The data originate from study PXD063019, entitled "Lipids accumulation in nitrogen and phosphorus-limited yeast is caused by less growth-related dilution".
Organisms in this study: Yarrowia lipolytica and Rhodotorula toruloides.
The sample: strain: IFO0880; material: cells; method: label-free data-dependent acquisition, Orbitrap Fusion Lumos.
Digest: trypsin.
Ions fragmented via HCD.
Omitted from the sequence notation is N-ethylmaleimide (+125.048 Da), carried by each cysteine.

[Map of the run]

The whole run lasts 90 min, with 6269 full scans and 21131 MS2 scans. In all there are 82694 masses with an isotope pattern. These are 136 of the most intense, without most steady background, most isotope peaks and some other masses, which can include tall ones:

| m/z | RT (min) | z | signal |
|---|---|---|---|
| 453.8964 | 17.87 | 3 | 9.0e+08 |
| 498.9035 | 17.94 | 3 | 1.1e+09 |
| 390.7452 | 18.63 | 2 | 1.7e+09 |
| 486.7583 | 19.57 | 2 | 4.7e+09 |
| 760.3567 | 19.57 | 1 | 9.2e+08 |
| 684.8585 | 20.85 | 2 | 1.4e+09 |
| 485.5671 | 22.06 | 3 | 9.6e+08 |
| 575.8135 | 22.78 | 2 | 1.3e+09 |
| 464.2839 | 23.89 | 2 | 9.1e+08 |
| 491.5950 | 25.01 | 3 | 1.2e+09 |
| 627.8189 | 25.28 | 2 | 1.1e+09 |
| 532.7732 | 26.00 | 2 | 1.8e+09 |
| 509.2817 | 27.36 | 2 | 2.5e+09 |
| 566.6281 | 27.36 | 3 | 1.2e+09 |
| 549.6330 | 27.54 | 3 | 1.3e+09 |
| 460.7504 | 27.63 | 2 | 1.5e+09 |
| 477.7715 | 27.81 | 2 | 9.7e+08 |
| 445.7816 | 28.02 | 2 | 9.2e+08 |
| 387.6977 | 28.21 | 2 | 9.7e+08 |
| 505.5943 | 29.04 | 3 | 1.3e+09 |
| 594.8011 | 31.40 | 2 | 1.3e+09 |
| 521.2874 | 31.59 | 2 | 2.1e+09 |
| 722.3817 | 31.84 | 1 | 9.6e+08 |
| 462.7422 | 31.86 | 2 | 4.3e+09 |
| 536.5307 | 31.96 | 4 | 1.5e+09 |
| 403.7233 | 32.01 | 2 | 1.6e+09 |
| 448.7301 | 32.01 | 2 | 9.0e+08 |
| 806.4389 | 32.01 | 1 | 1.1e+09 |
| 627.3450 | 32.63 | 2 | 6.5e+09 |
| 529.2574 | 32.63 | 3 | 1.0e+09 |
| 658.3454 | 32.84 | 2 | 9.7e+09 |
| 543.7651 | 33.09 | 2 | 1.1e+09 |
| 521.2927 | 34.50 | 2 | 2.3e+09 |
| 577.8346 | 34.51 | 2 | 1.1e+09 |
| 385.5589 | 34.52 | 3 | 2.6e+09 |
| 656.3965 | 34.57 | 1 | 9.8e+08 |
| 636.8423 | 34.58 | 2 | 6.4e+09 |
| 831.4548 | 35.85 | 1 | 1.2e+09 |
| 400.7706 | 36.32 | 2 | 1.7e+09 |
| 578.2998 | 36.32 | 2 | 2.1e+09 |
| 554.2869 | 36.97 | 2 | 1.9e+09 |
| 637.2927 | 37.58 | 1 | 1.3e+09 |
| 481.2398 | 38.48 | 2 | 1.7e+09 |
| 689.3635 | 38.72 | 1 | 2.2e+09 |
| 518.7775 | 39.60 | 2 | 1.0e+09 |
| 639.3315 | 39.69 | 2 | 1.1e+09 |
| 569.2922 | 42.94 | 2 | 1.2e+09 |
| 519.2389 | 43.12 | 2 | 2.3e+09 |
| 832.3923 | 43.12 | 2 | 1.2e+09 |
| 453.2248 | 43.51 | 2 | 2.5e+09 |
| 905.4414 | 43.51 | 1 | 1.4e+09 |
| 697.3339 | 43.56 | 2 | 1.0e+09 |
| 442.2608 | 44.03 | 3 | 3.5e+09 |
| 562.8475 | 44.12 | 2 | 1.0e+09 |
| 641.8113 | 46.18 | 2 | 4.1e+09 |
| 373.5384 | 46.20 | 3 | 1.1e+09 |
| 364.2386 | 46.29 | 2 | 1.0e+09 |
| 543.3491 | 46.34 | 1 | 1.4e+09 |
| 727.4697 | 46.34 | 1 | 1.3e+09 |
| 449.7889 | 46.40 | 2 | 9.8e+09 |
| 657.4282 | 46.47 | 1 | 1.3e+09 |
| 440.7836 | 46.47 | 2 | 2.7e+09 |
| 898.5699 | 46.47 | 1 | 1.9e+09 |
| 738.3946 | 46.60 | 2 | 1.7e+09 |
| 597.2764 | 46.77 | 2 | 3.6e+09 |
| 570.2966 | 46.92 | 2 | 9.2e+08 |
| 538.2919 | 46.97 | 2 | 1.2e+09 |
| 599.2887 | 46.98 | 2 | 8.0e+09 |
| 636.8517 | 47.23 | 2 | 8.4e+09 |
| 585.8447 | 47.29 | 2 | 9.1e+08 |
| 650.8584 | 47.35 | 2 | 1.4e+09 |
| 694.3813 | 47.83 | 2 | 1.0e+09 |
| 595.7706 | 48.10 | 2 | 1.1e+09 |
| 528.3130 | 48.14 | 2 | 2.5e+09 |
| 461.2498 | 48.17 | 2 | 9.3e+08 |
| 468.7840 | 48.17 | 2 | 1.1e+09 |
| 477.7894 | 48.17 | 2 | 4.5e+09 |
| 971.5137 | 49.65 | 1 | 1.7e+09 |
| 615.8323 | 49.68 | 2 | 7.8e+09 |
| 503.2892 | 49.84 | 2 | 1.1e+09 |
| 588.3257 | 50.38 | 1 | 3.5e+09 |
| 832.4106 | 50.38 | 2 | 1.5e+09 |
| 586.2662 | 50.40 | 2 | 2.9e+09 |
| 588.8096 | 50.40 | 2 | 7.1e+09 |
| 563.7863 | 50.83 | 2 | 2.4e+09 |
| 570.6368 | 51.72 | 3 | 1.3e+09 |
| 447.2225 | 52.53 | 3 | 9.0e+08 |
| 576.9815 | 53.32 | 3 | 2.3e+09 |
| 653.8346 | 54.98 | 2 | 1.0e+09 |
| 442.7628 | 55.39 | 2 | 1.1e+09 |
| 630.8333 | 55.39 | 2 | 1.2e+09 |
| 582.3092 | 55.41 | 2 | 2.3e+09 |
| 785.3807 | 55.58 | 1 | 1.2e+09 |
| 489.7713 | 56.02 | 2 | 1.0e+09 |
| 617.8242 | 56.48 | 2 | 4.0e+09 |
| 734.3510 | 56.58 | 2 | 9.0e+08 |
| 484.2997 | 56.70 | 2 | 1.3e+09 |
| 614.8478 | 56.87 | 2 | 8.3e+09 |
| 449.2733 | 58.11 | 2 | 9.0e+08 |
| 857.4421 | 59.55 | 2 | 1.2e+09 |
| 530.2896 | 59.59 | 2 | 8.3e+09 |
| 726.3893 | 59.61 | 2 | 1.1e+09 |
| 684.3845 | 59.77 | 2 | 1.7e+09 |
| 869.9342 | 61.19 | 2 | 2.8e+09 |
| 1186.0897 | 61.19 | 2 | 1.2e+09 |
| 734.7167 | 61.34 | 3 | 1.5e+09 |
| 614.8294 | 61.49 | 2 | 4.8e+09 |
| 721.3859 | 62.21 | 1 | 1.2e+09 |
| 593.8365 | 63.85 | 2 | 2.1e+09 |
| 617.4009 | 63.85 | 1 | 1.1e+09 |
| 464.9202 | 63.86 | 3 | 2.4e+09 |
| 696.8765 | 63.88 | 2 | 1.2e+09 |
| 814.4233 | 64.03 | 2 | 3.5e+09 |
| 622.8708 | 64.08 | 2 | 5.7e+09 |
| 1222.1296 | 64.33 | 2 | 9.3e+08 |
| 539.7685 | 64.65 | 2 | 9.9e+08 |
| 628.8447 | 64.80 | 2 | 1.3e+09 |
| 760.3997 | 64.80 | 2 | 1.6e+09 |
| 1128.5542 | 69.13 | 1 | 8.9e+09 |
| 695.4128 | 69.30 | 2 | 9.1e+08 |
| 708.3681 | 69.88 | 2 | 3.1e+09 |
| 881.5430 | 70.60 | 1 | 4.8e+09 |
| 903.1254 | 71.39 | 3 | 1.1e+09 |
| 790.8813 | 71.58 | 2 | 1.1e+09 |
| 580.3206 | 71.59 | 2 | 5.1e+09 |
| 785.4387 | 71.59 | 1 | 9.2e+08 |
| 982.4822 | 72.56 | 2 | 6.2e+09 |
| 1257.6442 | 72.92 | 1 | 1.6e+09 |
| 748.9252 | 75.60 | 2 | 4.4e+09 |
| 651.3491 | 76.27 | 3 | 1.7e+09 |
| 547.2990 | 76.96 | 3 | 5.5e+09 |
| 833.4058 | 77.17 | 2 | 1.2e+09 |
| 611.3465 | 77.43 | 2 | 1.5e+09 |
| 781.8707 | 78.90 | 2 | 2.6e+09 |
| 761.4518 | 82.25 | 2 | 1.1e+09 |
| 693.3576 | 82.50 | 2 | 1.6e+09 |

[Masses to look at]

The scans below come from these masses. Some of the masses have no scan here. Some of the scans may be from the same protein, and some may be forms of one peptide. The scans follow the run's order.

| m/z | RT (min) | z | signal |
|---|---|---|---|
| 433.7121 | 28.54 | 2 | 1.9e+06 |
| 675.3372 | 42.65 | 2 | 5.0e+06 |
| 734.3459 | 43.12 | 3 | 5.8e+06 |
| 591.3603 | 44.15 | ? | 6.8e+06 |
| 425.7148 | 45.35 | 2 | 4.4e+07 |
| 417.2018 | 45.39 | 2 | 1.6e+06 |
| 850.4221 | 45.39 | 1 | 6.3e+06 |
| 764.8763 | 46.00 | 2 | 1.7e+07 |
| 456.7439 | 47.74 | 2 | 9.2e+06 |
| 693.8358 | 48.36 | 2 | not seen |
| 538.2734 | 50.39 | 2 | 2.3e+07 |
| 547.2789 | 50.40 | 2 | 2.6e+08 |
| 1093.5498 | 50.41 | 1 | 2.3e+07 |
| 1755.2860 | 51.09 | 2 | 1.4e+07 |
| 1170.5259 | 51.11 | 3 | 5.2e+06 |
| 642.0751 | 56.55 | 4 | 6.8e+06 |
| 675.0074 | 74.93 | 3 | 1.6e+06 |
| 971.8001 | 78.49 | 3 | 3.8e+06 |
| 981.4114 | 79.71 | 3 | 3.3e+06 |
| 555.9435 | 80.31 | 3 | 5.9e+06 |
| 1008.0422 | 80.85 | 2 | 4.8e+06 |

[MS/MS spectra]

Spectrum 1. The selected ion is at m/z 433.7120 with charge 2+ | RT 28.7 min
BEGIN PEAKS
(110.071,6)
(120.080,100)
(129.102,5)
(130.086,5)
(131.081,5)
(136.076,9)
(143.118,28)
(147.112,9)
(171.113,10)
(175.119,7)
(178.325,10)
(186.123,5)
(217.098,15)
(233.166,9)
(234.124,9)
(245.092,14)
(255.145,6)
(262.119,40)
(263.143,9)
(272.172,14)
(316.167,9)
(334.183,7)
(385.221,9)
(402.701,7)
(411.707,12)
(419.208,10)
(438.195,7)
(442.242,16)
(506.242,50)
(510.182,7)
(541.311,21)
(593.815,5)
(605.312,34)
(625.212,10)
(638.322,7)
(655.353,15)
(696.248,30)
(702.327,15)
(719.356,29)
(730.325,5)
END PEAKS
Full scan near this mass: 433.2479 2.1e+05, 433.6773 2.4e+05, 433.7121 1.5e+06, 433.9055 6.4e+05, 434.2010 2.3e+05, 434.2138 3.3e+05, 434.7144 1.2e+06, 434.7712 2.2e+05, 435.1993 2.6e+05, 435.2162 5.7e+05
Suggested sequence: FNVSM(ox)PR 0.99
Fragment annotation: immonium F = 120.080, y1 = 175.119, a2 = 234.124, b2-NH3 = 245.092, y2-NH3 = 255.145, b2 = 262.119, y2 = 272.172, y3 = 419.208, y4-CH4SO = 442.242, y4 = 506.242, y5-CH4SO = 541.311, y5 = 605.312, y6-CH4SO = 655.353, y6-NH3 = 702.327, y6 = 719.356

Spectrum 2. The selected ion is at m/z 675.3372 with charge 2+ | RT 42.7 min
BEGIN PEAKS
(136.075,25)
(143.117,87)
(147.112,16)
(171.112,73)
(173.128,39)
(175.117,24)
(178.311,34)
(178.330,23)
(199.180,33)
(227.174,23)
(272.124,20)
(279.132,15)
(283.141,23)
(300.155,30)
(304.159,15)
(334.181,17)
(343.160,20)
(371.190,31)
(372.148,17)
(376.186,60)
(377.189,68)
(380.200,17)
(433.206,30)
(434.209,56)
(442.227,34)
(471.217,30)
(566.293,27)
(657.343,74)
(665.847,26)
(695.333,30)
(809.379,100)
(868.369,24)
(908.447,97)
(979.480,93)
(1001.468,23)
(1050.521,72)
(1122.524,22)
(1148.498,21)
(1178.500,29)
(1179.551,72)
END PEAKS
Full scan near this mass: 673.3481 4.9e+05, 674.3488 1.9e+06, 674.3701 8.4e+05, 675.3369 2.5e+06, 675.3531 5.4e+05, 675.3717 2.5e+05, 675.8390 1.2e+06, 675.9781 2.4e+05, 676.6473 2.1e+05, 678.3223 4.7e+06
Suggested sequence: AVEAAVNEYVER 0.99
Fragment annotation: immonium Y = 136.075, a2 = 143.117, b2 = 171.112, y1 = 175.117, EAA internal = 272.124, b3 = 300.155, y2 = 304.159, VNE internal = 343.160, b4 = 371.190, b5 = 442.227, y4 = 566.293, y5 = 695.333, y6 = 809.379, y7 = 908.447, y8 = 979.480, y9 = 1050.521, y10 = 1179.551

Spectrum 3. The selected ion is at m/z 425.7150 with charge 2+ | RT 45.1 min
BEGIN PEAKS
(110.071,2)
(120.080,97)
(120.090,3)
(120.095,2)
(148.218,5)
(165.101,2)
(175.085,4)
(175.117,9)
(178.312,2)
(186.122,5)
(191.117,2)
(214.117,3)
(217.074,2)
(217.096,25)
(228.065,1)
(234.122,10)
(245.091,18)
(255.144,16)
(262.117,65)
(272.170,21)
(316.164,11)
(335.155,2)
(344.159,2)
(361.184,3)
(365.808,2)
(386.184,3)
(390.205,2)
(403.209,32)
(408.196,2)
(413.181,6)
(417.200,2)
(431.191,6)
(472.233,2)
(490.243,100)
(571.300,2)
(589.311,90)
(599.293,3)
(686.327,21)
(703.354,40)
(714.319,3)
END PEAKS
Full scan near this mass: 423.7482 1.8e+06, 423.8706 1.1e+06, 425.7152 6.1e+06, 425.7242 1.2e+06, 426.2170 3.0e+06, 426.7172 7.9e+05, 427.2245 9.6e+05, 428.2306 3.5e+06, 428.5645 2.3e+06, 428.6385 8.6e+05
Against scan 1, the neutral mass is about 15.99 Da lighter. Shared peaks include that scan's b2, y1 and y2. Shifted by that mass: that scan's y3 to 403.209, y4 to 490.243, y5 to 589.311, y6 to 703.354.
Suggested sequence: FNVSMPR 0.99
Fragment annotation: immonium F = 120.080, y1 = 175.117, NV-CO internal = 186.122, NV internal = 214.117, a2 = 234.122, b2-NH3 = 245.091, y2-NH3 = 255.144, b2 = 262.117, y2 = 272.170, b3-NH3 = 344.159, b3 = 361.184, y3-NH3 = 386.184, y3 = 403.209, prec-NH3²⁺ = 417.200, b4-NH3 = 431.191, y4-H2O = 472.233, y4 = 490.243, y5-H2O = 571.300, y5 = 589.311, y6-NH3 = 686.327, y6 = 703.354

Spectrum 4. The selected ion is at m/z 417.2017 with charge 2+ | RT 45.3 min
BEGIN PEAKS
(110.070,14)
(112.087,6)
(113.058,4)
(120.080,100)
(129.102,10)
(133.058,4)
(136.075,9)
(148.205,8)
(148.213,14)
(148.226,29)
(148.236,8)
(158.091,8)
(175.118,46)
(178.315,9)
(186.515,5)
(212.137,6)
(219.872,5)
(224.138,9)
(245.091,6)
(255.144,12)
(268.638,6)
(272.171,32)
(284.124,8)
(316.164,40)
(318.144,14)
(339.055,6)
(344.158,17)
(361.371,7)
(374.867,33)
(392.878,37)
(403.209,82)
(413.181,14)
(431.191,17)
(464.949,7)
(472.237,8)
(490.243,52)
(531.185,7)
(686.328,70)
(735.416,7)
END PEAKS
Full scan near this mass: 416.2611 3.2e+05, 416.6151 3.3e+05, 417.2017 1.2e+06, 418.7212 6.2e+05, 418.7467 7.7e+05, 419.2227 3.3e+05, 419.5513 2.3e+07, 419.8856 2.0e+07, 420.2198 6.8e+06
Against scan 3, the neutral mass is about 17.03 Da lighter. Recurring here: scan 3's y1, y2, y3 and y4. Shifted by that mass: that scan's b2 to 245.091, b3 to 344.158, y6 to 686.328.
Suggested sequence: FN(-nh3)VSMPR 0.75 / other 0.25
Fragment annotation: immonium R-NH3 = 112.087, immonium F = 120.080, y1-NH3 = 158.091, y1 = 175.118, b2 = 245.091, y2-NH3 = 255.144, y2 = 272.171, N(-nh3)VS internal = 284.124, a3 = 316.164, VSM internal = 318.144, b3 = 344.158, y3 = 403.209, b4-H2O = 413.181, b4 = 431.191, y4-H2O = 472.237, y4 = 490.243, y6 = 686.328

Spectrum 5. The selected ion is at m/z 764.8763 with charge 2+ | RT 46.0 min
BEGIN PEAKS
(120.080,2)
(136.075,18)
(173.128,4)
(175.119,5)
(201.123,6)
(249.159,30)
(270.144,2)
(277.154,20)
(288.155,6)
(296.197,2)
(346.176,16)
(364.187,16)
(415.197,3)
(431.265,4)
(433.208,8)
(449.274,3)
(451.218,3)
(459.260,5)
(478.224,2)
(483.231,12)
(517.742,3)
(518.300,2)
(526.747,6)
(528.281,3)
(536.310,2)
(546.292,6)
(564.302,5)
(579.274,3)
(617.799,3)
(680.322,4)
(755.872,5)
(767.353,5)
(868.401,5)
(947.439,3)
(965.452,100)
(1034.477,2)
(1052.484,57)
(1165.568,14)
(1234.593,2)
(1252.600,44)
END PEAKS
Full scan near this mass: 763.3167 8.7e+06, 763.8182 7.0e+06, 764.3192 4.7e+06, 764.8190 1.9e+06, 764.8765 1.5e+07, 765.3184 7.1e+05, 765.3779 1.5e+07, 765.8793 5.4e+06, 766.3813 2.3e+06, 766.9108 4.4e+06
Suggested sequence: YLSLSPTSTTSTDR 0.99
Fragment annotation: immonium Y = 136.075, LS-CO internal = 173.128, y1 = 175.119, LS internal = 201.123, a2 = 249.159, SLS-H2O internal = 270.144, b2 = 277.154, SLS internal = 288.155, b3-H2O = 346.176, b3 = 364.187, b4-H2O = 459.260, y4 = 478.224, y9²⁺ = 483.231, y10-H2O²⁺ = 517.742, y10²⁺ = 526.747, a5 = 536.310, b5-H2O = 546.292, b5 = 564.302, y5 = 579.274, y12-H2O²⁺ = 617.799, y6 = 680.322, prec-H2O²⁺ = 755.872, y7 = 767.353, y8 = 868.401, y9-H2O = 947.439, y9 = 965.452, y10-H2O = 1034.477, y10 = 1052.484, y11 = 1165.568, y12-H2O = 1234.593, y12 = 1252.600

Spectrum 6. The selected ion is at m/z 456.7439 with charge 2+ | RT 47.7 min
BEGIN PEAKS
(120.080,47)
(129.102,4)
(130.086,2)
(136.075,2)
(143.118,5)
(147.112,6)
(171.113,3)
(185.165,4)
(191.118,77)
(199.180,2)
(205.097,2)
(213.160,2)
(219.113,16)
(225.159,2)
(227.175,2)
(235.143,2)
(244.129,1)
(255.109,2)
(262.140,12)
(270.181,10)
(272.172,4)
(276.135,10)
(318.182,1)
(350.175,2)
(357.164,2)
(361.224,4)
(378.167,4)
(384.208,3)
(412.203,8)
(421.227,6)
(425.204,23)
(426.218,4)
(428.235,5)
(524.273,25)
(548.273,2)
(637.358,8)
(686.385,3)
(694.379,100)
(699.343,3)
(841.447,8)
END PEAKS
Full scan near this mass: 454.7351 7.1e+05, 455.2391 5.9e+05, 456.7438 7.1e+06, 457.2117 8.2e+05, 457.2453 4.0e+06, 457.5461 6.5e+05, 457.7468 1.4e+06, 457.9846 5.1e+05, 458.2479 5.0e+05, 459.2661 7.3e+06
Suggested sequence: none found

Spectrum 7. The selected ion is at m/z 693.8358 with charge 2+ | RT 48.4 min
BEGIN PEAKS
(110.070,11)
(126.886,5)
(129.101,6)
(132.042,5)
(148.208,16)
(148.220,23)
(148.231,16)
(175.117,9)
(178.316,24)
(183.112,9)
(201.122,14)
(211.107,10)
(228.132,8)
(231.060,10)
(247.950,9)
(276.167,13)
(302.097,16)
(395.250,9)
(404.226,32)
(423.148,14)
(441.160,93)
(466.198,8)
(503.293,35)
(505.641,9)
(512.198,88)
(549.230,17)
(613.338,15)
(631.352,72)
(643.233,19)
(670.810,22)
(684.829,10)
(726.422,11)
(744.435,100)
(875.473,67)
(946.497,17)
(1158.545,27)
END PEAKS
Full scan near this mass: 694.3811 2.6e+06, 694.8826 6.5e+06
Suggested sequence: EVD(-h2o)DAMLQVQTR 0.45 / EVDD(-h2o)AMLQVQTR 0.45 / other 0.10
Fragment annotation for the leading candidate: y1 = 175.117, a2 = 201.122, b2-H2O = 211.107, QV internal = 228.132, y2 = 276.167, y3 = 404.226, b4-H2O = 423.148, b4 = 441.160, y4 = 503.293, b5 = 512.198, y5-H2O = 613.338, y5 = 631.352, b6 = 643.233, prec-H2O²⁺ = 684.829, y6-H2O = 726.422, y6 = 744.435, y7 = 875.473, y8 = 946.497, y10 = 1158.545

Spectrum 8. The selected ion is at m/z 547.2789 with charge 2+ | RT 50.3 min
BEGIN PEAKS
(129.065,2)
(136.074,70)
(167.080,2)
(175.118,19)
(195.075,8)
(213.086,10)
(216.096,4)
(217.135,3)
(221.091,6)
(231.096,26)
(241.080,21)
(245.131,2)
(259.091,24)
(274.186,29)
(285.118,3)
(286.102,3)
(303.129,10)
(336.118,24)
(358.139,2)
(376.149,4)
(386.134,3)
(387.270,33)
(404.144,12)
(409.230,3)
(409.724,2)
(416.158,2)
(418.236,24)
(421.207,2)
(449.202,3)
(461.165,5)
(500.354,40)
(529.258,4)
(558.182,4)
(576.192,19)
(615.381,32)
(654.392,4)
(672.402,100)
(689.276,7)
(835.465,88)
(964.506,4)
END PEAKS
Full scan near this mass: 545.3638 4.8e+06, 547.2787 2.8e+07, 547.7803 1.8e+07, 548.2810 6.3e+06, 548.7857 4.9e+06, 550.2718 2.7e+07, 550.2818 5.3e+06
Suggested sequence: EEYGDLIVR 0.99
Fragment annotation: immonium Y = 136.074, y1 = 175.118, YG internal = 221.091, a2 = 231.096, b2-H2O = 241.080, b2 = 259.091, y2 = 274.186, YGD internal = 336.118, y3 = 387.270, b3-H2O = 404.144, y7-H2O²⁺ = 409.230, y7-NH3²⁺ = 409.724, y7²⁺ = 418.236, YGDL internal = 449.202, b4-H2O = 461.165, y4 = 500.354, b5-H2O = 576.192, y5 = 615.381, y6-H2O = 654.392, y6 = 672.402, b6-H2O = 689.276, y7 = 835.465, y8 = 964.506

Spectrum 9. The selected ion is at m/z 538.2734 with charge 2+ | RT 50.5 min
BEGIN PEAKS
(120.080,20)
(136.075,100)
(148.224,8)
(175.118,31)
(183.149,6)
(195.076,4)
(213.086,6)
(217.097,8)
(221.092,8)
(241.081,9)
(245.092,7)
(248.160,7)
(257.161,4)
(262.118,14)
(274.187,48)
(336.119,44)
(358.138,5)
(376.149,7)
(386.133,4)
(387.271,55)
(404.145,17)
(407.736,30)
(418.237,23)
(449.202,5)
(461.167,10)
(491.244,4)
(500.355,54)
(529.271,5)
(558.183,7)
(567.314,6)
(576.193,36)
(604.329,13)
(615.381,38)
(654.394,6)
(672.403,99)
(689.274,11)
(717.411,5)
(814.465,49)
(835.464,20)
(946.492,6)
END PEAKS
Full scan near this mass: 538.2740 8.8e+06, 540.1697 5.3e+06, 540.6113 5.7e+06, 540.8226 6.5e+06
Against scan 8, this peptide measures about 18.01 Da lighter. Shared peaks include that scan's y1, y2, y3, y4, y5, y6, y7 and y7²⁺. Shifted by that mass: scan 8's b2 to 241.081, y8 to 946.492.
Suggested sequence: EE(-h2o)YGDLIVR 0.55 / E(-h2o)EYGDLIVR 0.35
Fragment annotation for the leading candidate: immonium Y = 136.075, y1 = 175.118, a2 = 213.086, YG internal = 221.092, b2 = 241.081, y2-NH3 = 257.161, y2 = 274.187, YGD internal = 336.119, a3 = 376.149, b3-H2O = 386.133, y3 = 387.271, b3 = 404.145, y7²⁺ = 418.237, YGDL internal = 449.202, b4 = 461.167, y4 = 500.355, prec-H2O²⁺ = 529.271, b5-H2O = 558.183, b5 = 576.193, y5 = 615.381, y6-H2O = 654.394, y6 = 672.403, b6 = 689.274, y7 = 835.464, y8 = 946.492

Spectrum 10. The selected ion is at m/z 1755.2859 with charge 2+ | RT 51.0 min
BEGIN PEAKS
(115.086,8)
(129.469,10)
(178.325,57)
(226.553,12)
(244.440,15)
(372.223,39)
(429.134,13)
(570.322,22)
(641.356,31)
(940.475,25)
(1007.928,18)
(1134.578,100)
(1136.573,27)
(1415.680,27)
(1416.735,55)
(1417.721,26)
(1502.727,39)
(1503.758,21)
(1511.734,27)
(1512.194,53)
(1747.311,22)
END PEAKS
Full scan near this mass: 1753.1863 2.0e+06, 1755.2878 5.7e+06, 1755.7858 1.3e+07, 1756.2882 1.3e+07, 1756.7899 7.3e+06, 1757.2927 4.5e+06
Suggested sequence: ETEEPGSSSTSPFTSSPSPDSPPSPPPSDAPTPQK 0.60 / other 0.40
Fragment annotation: y3 = 372.223, y5 = 570.322, y6 = 641.356, y9 = 940.475, y11 = 1134.578, y15 = 1502.727

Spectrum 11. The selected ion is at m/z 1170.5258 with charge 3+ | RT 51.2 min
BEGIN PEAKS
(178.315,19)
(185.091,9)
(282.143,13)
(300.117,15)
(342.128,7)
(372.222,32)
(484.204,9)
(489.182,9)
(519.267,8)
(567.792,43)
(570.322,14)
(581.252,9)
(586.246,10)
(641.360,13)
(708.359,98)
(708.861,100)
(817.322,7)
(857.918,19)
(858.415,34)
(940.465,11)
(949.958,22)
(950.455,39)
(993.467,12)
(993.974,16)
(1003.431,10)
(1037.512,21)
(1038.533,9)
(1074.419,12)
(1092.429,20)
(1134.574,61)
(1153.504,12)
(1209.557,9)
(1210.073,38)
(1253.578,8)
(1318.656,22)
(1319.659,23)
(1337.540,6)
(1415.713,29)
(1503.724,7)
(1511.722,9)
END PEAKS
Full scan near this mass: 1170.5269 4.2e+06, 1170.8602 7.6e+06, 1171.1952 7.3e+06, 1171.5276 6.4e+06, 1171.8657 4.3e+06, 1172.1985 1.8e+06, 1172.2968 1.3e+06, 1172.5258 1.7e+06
Suggested sequence: ETEEPGSSSTSPFTSSPSPDSPPSPPPSDAPTPQK 0.90
Fragment annotation: SP internal = 185.091, PSP internal = 282.143, SPD internal = 300.117, b3-H2O = 342.128, y3 = 372.222, PSPDS internal = 484.204, b4 = 489.182, y10²⁺ = 519.267, y11²⁺ = 567.792, y5 = 570.322, PSPDSP internal = 581.252, y6 = 641.360, y14²⁺ = 708.359, y14²⁺ iso1 = 708.861, b8 = 817.322, y17²⁺ = 857.918, y17²⁺ iso1 = 858.415, y9 = 940.465, y19²⁺ = 949.958, y19²⁺ iso1 = 950.455, y20²⁺ = 993.467, y20²⁺ iso1 = 993.974, y10 = 1037.512, b11-H2O = 1074.419, b11 = 1092.429, y11 = 1134.574, y24²⁺ = 1209.557, y13 = 1318.656, y13 iso1 = 1319.659, y14 = 1415.713

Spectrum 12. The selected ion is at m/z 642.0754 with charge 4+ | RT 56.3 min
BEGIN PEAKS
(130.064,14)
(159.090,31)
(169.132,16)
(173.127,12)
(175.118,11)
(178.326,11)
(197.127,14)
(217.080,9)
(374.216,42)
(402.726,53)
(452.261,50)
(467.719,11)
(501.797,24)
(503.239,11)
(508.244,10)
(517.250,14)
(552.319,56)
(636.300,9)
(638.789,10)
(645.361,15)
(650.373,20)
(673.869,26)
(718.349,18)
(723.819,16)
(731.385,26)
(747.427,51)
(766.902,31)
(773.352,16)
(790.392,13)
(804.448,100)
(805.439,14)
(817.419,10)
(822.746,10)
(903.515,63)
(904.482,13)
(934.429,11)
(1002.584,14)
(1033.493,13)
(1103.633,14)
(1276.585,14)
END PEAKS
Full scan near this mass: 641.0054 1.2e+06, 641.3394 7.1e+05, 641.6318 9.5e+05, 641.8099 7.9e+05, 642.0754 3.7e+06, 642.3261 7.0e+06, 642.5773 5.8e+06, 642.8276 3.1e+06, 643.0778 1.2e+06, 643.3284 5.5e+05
Suggested sequence: VPPHTVGESEADGWTVVGPPHLQR 0.99
Fragment annotation: immonium W = 159.090, a2 = 169.132, y1 = 175.118, b2 = 197.127, ES internal = 217.080, y6²⁺ = 374.216, y7²⁺ = 402.726, y8²⁺ = 452.261, y9²⁺ = 501.797, b10-H2O²⁺ = 508.244, b10²⁺ = 517.250, y10²⁺ = 552.319, b13²⁺ = 638.789, y11²⁺ = 645.361, y5 = 650.373, y12²⁺ = 673.869, y13²⁺ = 731.385, y6 = 747.427, y14²⁺ = 766.902, b15-H2O²⁺ = 773.352, y22³⁺ = 790.392, y7 = 804.448, b8 = 817.419, y23³⁺ = 822.746, y8 = 903.515, y9 = 1002.584, b10 = 1033.493, y10 = 1103.633, b13 = 1276.585

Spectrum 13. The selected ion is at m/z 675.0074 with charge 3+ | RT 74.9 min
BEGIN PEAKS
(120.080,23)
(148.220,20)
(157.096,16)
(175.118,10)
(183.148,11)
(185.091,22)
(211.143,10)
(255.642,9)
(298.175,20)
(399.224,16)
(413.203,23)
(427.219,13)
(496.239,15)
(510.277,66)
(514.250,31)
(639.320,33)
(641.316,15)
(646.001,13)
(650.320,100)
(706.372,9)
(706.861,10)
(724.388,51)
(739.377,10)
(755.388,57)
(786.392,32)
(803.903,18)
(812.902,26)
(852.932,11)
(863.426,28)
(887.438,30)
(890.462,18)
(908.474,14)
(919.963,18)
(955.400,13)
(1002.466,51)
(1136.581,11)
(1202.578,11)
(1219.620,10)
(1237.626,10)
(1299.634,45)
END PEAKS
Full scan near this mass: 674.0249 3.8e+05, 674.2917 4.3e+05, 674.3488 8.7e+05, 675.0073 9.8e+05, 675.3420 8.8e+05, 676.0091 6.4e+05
Suggested sequence: SPLTDPLPSIDTFEPTHR 0.98
Fragment annotation: immonium F = 120.080, a2 = 157.096, y1 = 175.118, PL-CO internal = 183.148, b2 = 185.091, PL internal = 211.143, y4²⁺ = 255.642, b3 = 298.175, b4 = 399.224, PSID internal = 413.203, PLTD internal = 427.219, b5-H2O = 496.239, y4 = 510.277, b5 = 514.250, y5 = 639.320, y11-H2O²⁺ = 641.316, y17³⁺ = 646.001, y11²⁺ = 650.320, b7-H2O = 706.372, y12²⁺ = 706.861, b7 = 724.388, y13²⁺ = 755.388, y6 = 786.392, y14-H2O²⁺ = 803.903, y14²⁺ = 812.902, y15²⁺ = 863.426, y7 = 887.438, b9-H2O = 890.462, b9 = 908.474, y16²⁺ = 919.963, y8 = 1002.466, b11 = 1136.581, y10 = 1202.578, b12-H2O = 1219.620, b12 = 1237.626, y11 = 1299.634

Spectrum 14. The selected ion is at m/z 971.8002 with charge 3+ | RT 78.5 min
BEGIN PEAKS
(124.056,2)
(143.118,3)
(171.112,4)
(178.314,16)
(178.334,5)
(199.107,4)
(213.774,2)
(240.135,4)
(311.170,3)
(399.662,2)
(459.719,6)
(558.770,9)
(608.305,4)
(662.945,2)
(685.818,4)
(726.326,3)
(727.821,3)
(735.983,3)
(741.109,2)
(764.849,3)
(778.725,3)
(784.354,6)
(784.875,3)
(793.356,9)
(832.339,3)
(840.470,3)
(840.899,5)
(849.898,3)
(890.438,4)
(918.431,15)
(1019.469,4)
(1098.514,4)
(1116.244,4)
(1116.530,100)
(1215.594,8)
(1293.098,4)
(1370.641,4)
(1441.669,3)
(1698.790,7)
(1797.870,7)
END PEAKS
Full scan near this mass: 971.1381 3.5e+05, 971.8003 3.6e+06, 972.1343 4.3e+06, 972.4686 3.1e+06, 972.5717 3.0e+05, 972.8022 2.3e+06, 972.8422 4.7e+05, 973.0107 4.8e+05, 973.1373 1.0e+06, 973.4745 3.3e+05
Suggested sequence: GLSAPFSEAHSLEDSGLVPTPTTEEWR 0.90
Fragment annotation: a2 = 143.118, b2 = 171.112, PT internal = 199.107, b3-H2O = 240.135, b4-H2O = 311.170, y7²⁺ = 459.719, y9²⁺ = 558.770, y10²⁺ = 608.305, b15²⁺ = 764.849, b16-H2O²⁺ = 784.354, b16²⁺ = 793.356, b17-H2O²⁺ = 840.899, b17²⁺ = 849.898, b18-H2O²⁺ = 890.438, y7 = 918.431, y8 = 1019.469, y9-H2O = 1098.514, y9 = 1116.530, y10 = 1215.594, y23²⁺ = 1293.098, b14 = 1441.669, b17 = 1698.790, b18 = 1797.870

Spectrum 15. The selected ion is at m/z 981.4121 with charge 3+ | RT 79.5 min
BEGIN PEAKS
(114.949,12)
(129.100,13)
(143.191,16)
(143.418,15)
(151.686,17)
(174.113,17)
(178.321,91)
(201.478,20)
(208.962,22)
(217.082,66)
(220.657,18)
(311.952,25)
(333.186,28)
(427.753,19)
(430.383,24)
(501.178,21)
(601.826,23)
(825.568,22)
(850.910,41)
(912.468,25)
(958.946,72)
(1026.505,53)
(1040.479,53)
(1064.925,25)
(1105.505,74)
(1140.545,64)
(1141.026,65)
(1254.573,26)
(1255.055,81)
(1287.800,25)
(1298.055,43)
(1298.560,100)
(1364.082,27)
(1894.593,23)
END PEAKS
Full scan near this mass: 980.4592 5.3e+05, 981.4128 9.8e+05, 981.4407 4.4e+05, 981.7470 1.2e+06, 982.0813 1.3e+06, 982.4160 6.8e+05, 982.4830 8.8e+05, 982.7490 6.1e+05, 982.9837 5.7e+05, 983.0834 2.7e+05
Suggested sequence: TDMSCAEYSEGCYLLNHDDVIGTR 0.90
Fragment annotation: b2 = 217.082, y3 = 333.186, y14²⁺ = 850.910, y8 = 912.468, y16²⁺ = 958.946, y9 = 1026.505, y17²⁺ = 1040.479, y21²⁺ = 1298.055, y21²⁺ iso1 = 1298.560

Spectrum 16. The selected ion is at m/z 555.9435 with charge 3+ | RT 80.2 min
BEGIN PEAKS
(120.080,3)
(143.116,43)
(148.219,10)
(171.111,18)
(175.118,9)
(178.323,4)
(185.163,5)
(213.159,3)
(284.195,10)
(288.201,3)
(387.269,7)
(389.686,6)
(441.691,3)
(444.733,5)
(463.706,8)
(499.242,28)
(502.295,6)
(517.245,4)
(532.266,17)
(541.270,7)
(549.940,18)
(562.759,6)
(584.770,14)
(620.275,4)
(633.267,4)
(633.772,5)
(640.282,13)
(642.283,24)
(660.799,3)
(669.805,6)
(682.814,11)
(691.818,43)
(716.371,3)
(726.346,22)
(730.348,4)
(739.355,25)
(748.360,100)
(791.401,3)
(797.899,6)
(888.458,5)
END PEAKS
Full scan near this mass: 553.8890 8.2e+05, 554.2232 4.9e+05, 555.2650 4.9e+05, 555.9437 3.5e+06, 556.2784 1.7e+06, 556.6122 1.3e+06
Suggested sequence: AVLVDLEPGTMDVIR with a calcium ion in place of two protons (+37.947 Da); the site is not settled 0.90
Fragment annotation: a2 = 143.116, b2 = 171.111, y1 = 175.118, VL-CO internal = 185.163, VL internal = 213.159, b3 = 284.195, y2 = 288.201, y3 = 387.269, y8²⁺ = 444.733, y13³⁺ = 499.242, y4 = 502.295, y14³⁺ = 532.266, prec-H2O³⁺ = 549.940, y10²⁺ = 584.770, y11-H2O²⁺ = 633.267, y11-NH3²⁺ = 633.772, y11²⁺ = 642.283, y12-H2O²⁺ = 682.814, y12²⁺ = 691.818, y6-H2O = 716.371, y13-H2O²⁺ = 739.355, y13²⁺ = 748.360, y7 = 791.401, y14²⁺ = 797.899, y8 = 888.458

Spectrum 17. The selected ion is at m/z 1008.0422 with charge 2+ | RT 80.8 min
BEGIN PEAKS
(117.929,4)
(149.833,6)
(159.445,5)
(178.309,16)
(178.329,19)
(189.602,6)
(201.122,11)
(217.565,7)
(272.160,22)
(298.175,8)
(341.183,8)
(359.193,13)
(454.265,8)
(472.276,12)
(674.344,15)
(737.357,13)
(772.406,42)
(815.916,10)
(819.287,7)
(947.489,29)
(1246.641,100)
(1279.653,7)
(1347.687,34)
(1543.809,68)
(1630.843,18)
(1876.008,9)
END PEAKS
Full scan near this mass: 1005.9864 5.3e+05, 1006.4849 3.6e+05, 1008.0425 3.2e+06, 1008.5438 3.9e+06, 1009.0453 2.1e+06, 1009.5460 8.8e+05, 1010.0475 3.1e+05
Suggested sequence: SLALSPVTPTTPLPFSSGSR 0.90
Fragment annotation: b2 = 201.122, b3 = 272.160, LSP internal = 298.175, b5-H2O = 454.265, b5 = 472.276, y13²⁺ = 674.344, y7 = 737.357, y15²⁺ = 772.406, y16²⁺ = 815.916, y9 = 947.489, y12 = 1246.641, y13 = 1347.687, y15 = 1543.809, y16 = 1630.843

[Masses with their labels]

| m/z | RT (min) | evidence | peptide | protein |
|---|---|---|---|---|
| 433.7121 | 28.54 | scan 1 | FNVSM(ox)PR | DnaJ homolog 1, mitochondrial (A0A0K3C5W8) |
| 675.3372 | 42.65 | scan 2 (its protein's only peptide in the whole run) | AVEAAVNEYVER | N-acetylglucosaminylphosphatidylinositol deacetylase (A0A0K3CJH4) (rests on one peptide) |
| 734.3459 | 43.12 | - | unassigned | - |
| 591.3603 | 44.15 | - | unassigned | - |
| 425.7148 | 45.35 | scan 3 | FNVSMPR | DnaJ homolog 1, mitochondrial (A0A0K3C5W8) |
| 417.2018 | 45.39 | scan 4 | FN(-nh3)VSMPR (uncertain) | DnaJ homolog 1, mitochondrial (A0A0K3C5W8), if the peptide is right |
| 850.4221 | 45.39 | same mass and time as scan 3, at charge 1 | FNVSMPR | DnaJ homolog 1, mitochondrial (A0A0K3C5W8) |
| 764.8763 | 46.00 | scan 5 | YLSLSPTSTTSTDR | uS12 prolyl 3,4-dihydroxylase (A0A0K3CA50) |
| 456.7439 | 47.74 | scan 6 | unassigned | - |
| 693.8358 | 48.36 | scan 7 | EVD(-h2o)DAMLQVQTR (site uncertain) | a variant or close relative of Tubulin beta chain (A0A061BKD4) |
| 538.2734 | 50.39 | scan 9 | EE(-h2o)YGDLIVR (site uncertain) | DnaJ homolog 1, mitochondrial (A0A0K3C5W8) |
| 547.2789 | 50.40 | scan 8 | EEYGDLIVR | DnaJ homolog 1, mitochondrial (A0A0K3C5W8) |
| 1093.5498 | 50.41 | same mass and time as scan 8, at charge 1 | EEYGDLIVR | DnaJ homolog 1, mitochondrial (A0A0K3C5W8) |
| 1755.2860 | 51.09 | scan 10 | ETEEPGSSSTSPFTSSPSPDSPPSPPPSDAPTPQK (uncertain) | DnaJ homolog 1, mitochondrial (A0A0K3C5W8), if the peptide is right |
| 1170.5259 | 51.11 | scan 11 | ETEEPGSSSTSPFTSSPSPDSPPSPPPSDAPTPQK | DnaJ homolog 1, mitochondrial (A0A0K3C5W8) |
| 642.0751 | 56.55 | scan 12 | VPPHTVGESEADGWTVVGPPHLQR | uS12 prolyl 3,4-dihydroxylase (A0A0K3CA50) |
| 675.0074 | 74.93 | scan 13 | SPLTDPLPSIDTFEPTHR | Protein kinase domain-containing protein (A0A2T0AH23) |
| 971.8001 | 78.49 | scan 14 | GLSAPFSEAHSLEDSGLVPTPTTEEWR | Protein kinase domain-containing protein (A0A2T0AH23) |
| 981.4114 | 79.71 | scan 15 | TDMSCAEYSEGCYLLNHDDVIGTR | uS12 prolyl 3,4-dihydroxylase (A0A0K3CA50) |
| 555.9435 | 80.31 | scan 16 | AVLVDLEPGTMDVIR with a calcium ion in place of two protons (+37.947 Da); the site is not settled | a variant or close relative of Tubulin beta chain (A0A061BKD4) |
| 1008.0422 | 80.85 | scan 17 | SLALSPVTPTTPLPFSSGSR | Protein kinase domain-containing protein (A0A2T0AH23) |

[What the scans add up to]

- Scans 1, 3, 8, 9 and 11: 3 peptides of DnaJ homolog 1, mitochondrial (FGENESH: predicted gene_1.94, A0A0K3C5W8). These scans cover residues 416-431 and 447-481 of its 598 residues. Scans 4 and 10 may belong here too.
- Scans 5, 12 and 15: 3 peptides of uS12 prolyl 3,4-dihydroxylase (FGENESH: predicted gene_3.55, A0A0K3CA50). These scans cover residues 883-906 and 1126-1163 of its 1333 residues.
- Scans 7 and 16: 2 peptides of Tubulin beta chain (RHTO0S_14e04038g, A0A061BKD4) or of its close relatives.
- Scans 13, 14 and 17: 3 peptides of Protein kinase domain-containing protein (AAT19DRAFT_12710, A0A2T0AH23). These scans cover residues 88-107, 353-379 and 528-545 of its 1108 residues.